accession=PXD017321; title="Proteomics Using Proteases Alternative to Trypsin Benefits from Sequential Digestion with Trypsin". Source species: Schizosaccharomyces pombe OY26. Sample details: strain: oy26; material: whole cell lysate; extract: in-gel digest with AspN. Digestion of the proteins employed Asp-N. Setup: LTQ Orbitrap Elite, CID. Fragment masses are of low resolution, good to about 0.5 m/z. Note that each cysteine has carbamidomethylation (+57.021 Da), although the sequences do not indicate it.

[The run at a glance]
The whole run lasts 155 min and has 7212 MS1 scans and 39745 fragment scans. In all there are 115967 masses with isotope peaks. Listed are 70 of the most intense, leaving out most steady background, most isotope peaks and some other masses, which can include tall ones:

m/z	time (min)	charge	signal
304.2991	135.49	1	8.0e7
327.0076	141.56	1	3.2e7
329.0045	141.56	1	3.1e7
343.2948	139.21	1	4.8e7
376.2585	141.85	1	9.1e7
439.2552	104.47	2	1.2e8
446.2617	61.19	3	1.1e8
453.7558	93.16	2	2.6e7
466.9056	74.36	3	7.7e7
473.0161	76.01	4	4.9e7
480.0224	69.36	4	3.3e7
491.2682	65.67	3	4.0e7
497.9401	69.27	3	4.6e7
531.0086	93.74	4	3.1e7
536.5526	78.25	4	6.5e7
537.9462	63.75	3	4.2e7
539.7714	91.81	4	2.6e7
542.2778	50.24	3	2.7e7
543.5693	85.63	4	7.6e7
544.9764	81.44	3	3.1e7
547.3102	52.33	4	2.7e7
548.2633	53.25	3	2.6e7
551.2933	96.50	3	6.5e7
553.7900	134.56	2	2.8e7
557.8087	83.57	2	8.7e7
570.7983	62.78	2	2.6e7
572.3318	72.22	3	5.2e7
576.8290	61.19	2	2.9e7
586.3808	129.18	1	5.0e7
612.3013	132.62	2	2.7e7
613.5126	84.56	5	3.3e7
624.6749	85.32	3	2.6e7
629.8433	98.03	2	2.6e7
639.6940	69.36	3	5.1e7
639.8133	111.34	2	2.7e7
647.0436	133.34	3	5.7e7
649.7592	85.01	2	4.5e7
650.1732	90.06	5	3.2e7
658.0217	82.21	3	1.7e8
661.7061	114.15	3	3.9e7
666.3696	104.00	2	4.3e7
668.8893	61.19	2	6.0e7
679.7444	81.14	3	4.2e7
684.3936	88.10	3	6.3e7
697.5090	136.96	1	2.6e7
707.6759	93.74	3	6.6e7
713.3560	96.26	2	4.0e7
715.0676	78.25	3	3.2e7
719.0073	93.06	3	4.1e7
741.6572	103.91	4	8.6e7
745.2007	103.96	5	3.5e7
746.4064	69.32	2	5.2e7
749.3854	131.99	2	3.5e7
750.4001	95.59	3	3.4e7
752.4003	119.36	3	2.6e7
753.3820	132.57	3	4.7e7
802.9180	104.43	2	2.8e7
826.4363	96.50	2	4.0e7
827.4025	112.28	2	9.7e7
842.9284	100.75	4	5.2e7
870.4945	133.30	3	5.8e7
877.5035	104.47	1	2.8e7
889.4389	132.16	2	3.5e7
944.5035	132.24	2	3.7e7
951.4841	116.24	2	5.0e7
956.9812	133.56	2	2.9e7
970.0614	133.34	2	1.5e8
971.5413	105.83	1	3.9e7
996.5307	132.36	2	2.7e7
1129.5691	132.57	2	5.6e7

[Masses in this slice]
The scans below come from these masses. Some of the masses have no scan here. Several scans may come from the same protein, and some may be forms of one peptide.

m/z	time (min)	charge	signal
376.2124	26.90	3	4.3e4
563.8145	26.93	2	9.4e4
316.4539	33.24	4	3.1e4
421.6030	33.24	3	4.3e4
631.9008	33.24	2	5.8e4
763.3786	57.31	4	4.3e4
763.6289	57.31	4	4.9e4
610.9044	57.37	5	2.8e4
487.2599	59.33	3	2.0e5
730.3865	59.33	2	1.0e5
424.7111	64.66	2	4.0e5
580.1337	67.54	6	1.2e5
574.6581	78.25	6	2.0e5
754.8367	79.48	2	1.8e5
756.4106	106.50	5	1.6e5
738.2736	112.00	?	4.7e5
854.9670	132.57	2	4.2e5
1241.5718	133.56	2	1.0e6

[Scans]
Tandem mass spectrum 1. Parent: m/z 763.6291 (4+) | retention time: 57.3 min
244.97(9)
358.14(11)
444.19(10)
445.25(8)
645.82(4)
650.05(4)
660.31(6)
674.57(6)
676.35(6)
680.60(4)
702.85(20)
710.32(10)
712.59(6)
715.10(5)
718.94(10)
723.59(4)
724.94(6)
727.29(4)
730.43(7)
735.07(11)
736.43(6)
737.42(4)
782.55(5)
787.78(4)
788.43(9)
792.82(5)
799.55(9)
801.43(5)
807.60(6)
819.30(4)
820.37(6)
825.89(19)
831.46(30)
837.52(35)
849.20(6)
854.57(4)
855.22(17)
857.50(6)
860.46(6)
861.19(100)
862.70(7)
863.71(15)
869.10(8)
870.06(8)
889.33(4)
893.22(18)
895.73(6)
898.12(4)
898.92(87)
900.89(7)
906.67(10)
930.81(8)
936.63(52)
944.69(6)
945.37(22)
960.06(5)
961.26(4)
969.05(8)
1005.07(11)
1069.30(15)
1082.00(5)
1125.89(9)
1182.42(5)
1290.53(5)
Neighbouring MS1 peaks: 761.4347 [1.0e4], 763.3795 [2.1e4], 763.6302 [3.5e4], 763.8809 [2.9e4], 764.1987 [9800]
Potential peptides: {"DELLANTSAKAFENQKGSAGETKSEPKEA selected as M+1": 0.65, "DELLANTSAKAFEN(+0.98)QKGSAGETKSEPKEA": 0.25, "DELLANTSAKAFENQ(+0.98)KGSAGETKSEPKEA": 0.05}
Either deamidation, or the instrument picked a heavier isotope.
Annotated peaks, taking the likeliest candidate:
mz,ion
244.97,b2
358.14,b3
444.19,y4
645.82,y13++
660.31,y6
710.32,y14++
788.43,y7
837.52,y24+++
861.19,y25+++
889.33,y8
898.92,y26+++
936.63,y27+++
969.05,y18++

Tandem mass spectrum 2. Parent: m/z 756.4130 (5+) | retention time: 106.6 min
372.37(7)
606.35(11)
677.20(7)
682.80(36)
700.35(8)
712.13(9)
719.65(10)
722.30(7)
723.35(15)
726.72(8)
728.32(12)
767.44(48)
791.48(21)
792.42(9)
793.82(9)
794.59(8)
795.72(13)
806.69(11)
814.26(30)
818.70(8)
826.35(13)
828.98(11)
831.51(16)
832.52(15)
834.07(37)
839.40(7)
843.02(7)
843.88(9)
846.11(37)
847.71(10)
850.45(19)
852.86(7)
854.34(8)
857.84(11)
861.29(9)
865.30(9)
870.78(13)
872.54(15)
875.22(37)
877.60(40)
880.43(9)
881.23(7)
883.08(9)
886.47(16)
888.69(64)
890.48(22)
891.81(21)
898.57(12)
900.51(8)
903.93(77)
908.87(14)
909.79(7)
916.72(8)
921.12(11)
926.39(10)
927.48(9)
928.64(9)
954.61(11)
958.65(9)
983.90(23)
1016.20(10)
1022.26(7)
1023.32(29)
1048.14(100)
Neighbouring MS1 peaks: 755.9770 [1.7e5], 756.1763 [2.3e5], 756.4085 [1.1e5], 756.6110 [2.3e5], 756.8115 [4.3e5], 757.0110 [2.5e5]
Potential peptides: {"DALISIRQEIREIEEGLQPKDNNLLVNAPHPQK": 0.90}
Annotated peaks:
mz,ion
372.37,y3
606.35,y5
677.20,y6
791.48,y7
792.42,y7 13C
834.07,b14++
843.02,y15++
872.54,y8-H2O
880.43,b8-NH3 or y23+++
890.48,y8

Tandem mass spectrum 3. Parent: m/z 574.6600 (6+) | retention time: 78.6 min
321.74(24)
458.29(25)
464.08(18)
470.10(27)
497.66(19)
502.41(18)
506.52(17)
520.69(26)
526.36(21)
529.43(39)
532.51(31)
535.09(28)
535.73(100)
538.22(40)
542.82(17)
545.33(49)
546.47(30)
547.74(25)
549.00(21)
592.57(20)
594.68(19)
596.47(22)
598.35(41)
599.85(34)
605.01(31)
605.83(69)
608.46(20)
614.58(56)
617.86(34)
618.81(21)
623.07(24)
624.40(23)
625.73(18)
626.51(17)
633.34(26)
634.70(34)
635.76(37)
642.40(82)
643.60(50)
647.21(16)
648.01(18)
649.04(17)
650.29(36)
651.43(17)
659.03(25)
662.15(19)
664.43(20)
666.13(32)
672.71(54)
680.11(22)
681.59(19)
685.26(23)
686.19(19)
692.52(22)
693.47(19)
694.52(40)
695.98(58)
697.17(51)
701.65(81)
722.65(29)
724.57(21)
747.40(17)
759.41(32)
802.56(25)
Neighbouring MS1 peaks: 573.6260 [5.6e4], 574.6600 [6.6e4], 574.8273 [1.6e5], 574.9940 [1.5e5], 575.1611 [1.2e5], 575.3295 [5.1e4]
Potential peptides: {"DRPYTRERAVYPVPLLKERKFWPSVARL": 0.90}
Annotated peaks:
mz,ion
458.29,y4
545.33,y5
623.07,b10++
624.40,y6-H2O
633.34,b5
642.40,y6
802.56,b13++

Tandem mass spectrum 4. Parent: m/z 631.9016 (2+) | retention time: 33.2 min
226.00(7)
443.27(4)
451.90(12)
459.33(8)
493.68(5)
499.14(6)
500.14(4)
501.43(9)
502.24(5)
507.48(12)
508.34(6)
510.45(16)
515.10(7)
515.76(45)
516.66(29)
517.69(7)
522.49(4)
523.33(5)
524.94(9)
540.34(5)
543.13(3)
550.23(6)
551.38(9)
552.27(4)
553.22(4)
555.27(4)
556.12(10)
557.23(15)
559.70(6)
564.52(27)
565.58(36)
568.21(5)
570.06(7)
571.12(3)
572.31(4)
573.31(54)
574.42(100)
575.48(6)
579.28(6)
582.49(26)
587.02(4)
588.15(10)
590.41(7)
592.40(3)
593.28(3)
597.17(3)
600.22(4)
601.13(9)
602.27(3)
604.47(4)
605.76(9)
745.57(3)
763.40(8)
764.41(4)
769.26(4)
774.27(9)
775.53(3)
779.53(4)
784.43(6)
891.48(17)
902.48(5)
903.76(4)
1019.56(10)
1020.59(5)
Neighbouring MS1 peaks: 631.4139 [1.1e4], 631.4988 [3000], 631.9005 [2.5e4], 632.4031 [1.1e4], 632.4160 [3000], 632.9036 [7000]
Potential peptides: {"DKKKRKTFLV": 0.99}
Annotated peaks:
mz,ion
226.00,b2-H2O
501.43,y8-H2O++
510.45,y8++
565.58,y9-H2O++
573.31,b9++
574.42,y9++
763.40,y6
764.41,y6 13C
784.43,b6
891.48,y7
1019.56,y8
1020.59,y8 13C

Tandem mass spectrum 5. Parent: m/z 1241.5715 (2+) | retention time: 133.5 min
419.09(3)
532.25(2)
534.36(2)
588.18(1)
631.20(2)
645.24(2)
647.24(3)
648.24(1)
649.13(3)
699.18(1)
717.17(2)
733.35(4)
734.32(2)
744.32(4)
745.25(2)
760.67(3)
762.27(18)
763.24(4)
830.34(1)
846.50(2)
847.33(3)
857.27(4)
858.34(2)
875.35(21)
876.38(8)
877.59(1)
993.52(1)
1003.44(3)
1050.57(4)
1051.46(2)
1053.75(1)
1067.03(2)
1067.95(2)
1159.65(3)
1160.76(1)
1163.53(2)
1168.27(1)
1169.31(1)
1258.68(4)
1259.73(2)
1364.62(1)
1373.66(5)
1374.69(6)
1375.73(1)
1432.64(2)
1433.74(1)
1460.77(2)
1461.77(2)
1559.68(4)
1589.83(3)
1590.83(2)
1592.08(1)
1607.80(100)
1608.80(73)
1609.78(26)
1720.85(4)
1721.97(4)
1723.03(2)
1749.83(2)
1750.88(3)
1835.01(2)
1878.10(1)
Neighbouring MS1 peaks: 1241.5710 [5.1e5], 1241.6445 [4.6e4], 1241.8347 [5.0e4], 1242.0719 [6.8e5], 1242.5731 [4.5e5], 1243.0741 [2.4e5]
Potential peptides: no confident match

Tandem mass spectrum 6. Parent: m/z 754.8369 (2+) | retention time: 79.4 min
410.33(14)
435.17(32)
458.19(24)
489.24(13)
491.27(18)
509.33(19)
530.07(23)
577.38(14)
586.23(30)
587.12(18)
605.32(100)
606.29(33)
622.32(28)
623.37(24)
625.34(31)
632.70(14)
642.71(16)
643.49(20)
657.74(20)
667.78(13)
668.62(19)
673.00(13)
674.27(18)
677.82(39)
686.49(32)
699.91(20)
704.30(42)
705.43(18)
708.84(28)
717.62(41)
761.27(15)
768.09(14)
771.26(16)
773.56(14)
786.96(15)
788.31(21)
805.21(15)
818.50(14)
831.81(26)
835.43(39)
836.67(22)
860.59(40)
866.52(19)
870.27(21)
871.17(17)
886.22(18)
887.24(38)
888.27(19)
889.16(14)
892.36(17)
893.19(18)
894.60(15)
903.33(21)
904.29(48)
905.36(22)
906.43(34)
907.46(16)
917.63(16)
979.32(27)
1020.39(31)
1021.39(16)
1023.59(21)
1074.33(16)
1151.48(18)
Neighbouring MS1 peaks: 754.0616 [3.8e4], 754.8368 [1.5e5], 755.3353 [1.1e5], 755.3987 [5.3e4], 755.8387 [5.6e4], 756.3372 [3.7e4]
Potential peptides: {"DGANMNAMVGLCKAG": 0.99}
Annotated peaks:
mz,ion
435.17,y4
489.24,b5
586.23,b6-NH3
605.32,y6
606.29,y6 13C
674.27,b7
704.30,y7
705.43,y7 13C
805.21,b8
835.43,y8
904.29,b9
905.36,b9 13C
906.43,y9
907.46,y9 13C
1020.39,y10
1021.39,y10 13C
1151.48,y11

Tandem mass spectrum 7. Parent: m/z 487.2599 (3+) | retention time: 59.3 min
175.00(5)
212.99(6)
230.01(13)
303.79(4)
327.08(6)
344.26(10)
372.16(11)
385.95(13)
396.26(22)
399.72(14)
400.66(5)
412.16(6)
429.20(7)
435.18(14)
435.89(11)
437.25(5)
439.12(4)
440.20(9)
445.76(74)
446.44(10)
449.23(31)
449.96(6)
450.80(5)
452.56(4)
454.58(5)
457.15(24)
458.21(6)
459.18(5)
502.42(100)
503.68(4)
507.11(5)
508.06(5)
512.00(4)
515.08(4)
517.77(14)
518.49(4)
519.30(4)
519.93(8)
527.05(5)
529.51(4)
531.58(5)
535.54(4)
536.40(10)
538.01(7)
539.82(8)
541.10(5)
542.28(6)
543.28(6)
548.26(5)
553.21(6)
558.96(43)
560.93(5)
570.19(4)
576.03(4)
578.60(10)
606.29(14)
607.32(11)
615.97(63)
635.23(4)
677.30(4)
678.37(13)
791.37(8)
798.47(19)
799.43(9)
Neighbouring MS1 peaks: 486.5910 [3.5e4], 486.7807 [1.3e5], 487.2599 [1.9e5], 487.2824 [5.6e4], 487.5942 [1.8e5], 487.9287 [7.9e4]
Against scan 2, the neutral mass is about 2318.27 Da lighter. Shared peaks include that scan's y3, y5, y6 and y7.
Potential peptides: {"DNNLLVNAPHPQK": 0.99}
Annotated peaks:
mz,ion
212.99,b2-NH3
230.01,b2
327.08,b3-NH3
372.16,y3
396.26,y7++
439.12,b4-H2O
440.20,b4-NH3
445.76,y8++
449.23,y12+++
457.15,b4
458.21,b4 13C
502.42,y9++
553.21,b5-NH3
558.96,y10++
570.19,b5
606.29,y5
615.97,y11++
677.30,y6
791.37,y7

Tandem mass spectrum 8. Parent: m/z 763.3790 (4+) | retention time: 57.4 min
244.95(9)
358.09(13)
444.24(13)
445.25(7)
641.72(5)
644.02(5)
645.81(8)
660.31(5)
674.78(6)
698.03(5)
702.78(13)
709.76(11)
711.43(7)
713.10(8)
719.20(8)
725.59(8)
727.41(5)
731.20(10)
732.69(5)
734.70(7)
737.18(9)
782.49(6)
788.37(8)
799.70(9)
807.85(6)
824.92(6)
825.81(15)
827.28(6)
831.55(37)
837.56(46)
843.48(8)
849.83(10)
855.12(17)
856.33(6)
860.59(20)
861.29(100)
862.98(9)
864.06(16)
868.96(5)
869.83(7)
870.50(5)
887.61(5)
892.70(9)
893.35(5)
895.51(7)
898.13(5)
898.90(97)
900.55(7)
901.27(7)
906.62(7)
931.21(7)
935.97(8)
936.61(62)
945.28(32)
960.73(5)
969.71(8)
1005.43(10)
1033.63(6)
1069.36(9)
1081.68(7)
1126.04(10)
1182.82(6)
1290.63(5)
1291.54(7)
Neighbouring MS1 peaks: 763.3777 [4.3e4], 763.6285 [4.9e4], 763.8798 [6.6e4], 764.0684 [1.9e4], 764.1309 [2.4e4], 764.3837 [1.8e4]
Potential peptides: {"DELLANTSAKAFENQKGSAGETKSEPKEA": 0.90}
Annotated peaks:
mz,ion
244.95,b2
358.09,b3
444.24,y4
645.81,y13++
660.31,y6
709.76,y14++
788.37,y7
827.28,b8-NH3
837.56,y24+++
895.51,y17++
898.90,y26+++
936.61,y27+++
945.28,b27+++
1081.68,b21++

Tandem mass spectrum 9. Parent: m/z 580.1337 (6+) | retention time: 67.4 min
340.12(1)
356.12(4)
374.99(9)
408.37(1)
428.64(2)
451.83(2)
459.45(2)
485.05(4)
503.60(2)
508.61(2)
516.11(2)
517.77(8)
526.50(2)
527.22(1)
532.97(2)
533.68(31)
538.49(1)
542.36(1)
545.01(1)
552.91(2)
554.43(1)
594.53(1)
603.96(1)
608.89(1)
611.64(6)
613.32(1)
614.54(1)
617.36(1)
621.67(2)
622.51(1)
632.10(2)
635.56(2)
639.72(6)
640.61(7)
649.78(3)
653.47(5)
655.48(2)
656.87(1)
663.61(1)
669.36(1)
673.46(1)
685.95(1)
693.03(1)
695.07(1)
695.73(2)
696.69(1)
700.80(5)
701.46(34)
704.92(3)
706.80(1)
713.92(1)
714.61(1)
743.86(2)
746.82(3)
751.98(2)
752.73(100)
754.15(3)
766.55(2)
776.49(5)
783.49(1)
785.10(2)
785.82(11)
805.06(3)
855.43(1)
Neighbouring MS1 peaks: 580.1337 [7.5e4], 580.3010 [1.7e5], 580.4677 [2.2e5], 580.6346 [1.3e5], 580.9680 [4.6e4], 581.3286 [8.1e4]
Potential peptides: {"DVCHLNLHKTFCIPHGGGGPGVGPICVKKHLA": 0.90}
Annotated peaks:
mz,ion
374.99,b3
533.68,y9++
701.46,b19+++
752.73,b21+++
785.82,b22+++

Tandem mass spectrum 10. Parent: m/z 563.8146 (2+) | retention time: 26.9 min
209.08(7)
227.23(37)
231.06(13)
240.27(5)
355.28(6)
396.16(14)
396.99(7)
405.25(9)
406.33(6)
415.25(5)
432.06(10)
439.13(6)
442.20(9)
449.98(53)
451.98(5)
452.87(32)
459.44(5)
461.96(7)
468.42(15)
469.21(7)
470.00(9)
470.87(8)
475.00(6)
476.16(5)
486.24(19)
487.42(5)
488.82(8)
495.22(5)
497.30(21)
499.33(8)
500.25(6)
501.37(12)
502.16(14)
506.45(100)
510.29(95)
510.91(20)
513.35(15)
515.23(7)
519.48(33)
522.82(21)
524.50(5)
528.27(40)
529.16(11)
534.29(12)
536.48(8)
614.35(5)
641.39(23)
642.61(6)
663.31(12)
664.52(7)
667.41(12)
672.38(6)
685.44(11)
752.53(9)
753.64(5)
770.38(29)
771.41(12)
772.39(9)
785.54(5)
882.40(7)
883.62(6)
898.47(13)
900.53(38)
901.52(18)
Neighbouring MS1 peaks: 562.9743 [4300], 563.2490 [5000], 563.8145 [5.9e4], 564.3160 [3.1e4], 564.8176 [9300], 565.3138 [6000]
Potential peptides: {"DLKEKASKHA": 0.99}
Annotated peaks:
mz,ion
209.08,y2-H2O
227.23,y2
355.28,y3
442.20,y4
449.98,y8++
468.42,b4-H2O
486.24,b4
487.42,b4 13C
495.22,y5-H2O
506.45,y9++
513.35,y5
519.48,b9++
614.35,b5
641.39,y6
667.41,b6-H2O
685.44,b6
770.38,y7
771.41,y7 13C
882.40,b8-H2O
898.47,y8
900.53,b8
901.52,b8 13C

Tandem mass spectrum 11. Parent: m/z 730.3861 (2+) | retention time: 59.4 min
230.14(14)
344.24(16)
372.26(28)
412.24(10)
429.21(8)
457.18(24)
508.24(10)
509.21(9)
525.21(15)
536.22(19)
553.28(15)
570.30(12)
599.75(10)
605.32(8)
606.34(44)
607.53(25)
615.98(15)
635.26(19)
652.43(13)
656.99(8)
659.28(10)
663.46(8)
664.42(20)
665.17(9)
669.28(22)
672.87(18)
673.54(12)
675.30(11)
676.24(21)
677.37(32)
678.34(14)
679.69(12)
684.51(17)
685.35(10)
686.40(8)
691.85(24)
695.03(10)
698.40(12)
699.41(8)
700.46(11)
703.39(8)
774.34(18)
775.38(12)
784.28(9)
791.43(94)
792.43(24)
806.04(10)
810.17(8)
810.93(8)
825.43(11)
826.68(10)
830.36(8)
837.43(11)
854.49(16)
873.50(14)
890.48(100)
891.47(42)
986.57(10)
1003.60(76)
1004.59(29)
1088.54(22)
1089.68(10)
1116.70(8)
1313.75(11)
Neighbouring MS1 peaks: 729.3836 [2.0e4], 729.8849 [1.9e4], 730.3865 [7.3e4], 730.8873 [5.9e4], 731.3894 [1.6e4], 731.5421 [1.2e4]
The same neutral mass as scan 7, in a different charge state and at about the same time. The peaks in common include that scan's b2, b4, b5, y3, y5, y6, y7 and y11++.
Potential peptides: {"DNNLLVNAPHPQK": 0.99}
Annotated peaks:
mz,ion
230.14,b2
344.24,b3
372.26,y3
429.21,a4
457.18,b4
553.28,b5-NH3
570.30,b5
606.34,y5
615.98,y11++
652.43,b6-NH3
669.28,b6
672.87,y12++
677.37,y6
678.34,y6 13C
791.43,y7
792.43,y7 13C
837.43,b8-NH3
854.49,b8
873.50,y8-NH3
890.48,y8
891.47,y8 13C
986.57,y9-NH3
1003.60,y9
1004.59,y9 13C
1088.54,b10
1089.68,b10 13C
1116.70,y10
1313.75,b12

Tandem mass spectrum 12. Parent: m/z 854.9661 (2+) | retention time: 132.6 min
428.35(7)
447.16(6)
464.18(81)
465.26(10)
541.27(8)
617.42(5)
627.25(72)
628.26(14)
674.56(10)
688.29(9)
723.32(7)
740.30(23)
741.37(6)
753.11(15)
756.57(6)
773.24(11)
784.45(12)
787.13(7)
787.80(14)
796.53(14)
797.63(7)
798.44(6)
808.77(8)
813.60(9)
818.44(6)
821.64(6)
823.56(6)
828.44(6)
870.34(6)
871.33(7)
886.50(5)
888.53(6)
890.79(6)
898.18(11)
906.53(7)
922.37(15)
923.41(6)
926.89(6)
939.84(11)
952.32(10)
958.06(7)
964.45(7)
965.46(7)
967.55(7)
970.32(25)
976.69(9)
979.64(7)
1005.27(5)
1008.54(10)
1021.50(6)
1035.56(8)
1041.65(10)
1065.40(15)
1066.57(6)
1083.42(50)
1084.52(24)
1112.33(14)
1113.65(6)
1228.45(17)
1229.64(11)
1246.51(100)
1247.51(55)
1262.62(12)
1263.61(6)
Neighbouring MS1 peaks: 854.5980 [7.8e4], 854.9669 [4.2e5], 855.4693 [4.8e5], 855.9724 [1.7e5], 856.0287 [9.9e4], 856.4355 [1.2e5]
Potential peptides: {"DIQALFSIFNINKSV": 0.90}
Annotated peaks:
mz,ion
428.35,b4
447.16,y4
541.27,b5
674.56,y6
688.29,b6
753.11,b13++
796.53,b14++
821.64,y7
870.34,b8-H2O
871.33,b8-NH3
888.53,b8
1021.50,y9
1035.56,b9
1262.62,b11

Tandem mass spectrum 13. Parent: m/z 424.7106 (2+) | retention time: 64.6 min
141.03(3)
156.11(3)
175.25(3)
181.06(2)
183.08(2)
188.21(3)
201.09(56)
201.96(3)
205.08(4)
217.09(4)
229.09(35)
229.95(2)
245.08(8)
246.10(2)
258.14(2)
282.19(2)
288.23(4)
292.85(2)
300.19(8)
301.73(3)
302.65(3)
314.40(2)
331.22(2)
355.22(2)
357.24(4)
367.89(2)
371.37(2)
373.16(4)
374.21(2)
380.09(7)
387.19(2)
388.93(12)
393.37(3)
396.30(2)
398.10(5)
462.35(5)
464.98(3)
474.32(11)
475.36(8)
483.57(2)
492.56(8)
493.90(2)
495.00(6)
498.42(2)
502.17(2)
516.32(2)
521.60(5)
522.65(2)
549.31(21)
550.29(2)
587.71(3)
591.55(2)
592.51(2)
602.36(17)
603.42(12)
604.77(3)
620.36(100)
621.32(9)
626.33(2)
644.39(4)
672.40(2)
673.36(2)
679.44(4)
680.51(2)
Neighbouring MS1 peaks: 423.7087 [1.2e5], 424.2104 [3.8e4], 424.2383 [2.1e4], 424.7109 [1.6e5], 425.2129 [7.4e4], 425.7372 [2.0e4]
Potential peptides: {"DIASEKW": 0.99}
Annotated peaks:
mz,ion
201.09,a2
205.08,y1
229.09,b2
300.19,b3
387.19,b4
462.35,y3
516.32,b5
549.31,y4
550.29,y4 13C
602.36,y5-H2O
620.36,y5
621.32,y5 13C
626.33,b6-H2O
644.39,b6

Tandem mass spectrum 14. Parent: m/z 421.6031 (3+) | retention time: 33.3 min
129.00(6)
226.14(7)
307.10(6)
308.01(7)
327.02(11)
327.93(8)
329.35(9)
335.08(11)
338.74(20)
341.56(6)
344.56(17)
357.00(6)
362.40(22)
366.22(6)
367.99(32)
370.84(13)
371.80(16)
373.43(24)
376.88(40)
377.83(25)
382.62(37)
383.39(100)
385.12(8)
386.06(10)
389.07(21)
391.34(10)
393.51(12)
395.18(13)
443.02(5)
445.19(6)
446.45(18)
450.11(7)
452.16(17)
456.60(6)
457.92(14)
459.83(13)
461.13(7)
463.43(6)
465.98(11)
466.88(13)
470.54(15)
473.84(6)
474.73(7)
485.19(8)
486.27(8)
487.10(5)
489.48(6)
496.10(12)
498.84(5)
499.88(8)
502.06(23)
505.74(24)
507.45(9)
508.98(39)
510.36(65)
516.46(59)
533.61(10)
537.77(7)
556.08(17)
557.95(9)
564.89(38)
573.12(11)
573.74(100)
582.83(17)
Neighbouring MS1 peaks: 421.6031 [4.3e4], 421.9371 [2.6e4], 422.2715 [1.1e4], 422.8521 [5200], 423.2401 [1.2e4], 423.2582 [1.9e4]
Potential peptides: {"DKKKRKTFLV": 0.99}
Annotated peaks:
mz,ion
226.14,b2-H2O
382.62,y6++ or b9+++
383.39,y9+++
446.45,y7++
510.36,y8++
573.74,b9++

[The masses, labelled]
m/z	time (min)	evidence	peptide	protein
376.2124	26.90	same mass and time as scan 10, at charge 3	DLKEKASKHA	gcv2
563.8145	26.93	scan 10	DLKEKASKHA	gcv2
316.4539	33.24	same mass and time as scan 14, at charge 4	DKKKRKTFLV	gcv2
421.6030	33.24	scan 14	DKKKRKTFLV	gcv2
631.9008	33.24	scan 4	DKKKRKTFLV	gcv2
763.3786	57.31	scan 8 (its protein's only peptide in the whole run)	DELLANTSAKAFENQKGSAGETKSEPKEA	hba1 (rests on one peptide)
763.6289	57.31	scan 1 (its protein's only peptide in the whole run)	DELLANTSAKAFENQKGSAGETKSEPKEA selected as M+1 (uncertain)	hba1 (rests on one peptide)
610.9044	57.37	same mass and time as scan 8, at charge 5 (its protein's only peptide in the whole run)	DELLANTSAKAFENQKGSAGETKSEPKEA	hba1 (rests on one peptide)
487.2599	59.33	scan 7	DNNLLVNAPHPQK	gcv2
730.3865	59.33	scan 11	DNNLLVNAPHPQK	gcv2
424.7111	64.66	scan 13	DIASEKW	gcv2
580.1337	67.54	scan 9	DVCHLNLHKTFCIPHGGGGPGVGPICVKKHLA	gcv2
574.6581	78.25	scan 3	DRPYTRERAVYPVPLLKERKFWPSVARL	gcv2
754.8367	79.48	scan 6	DGANMNAMVGLCKAG	gcv2
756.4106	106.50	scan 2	DALISIRQEIREIEEGLQPKDNNLLVNAPHPQK	gcv2
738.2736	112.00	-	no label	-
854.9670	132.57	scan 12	DIQALFSIFNINKSV	gcv2
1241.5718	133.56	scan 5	no label	-

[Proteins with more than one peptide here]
- Scans 2, 3, 4, 6, 7, 9, 10, 11, 12, 13 and 14: 9 peptides of Putative glycine dehydrogenase (decarboxylating), mitochondrial (gcv2, Q09785). These scans cover residues 226-235, 496-510, 709-718, 756-770, 775-806 and 947-1014 of its 1031 residues.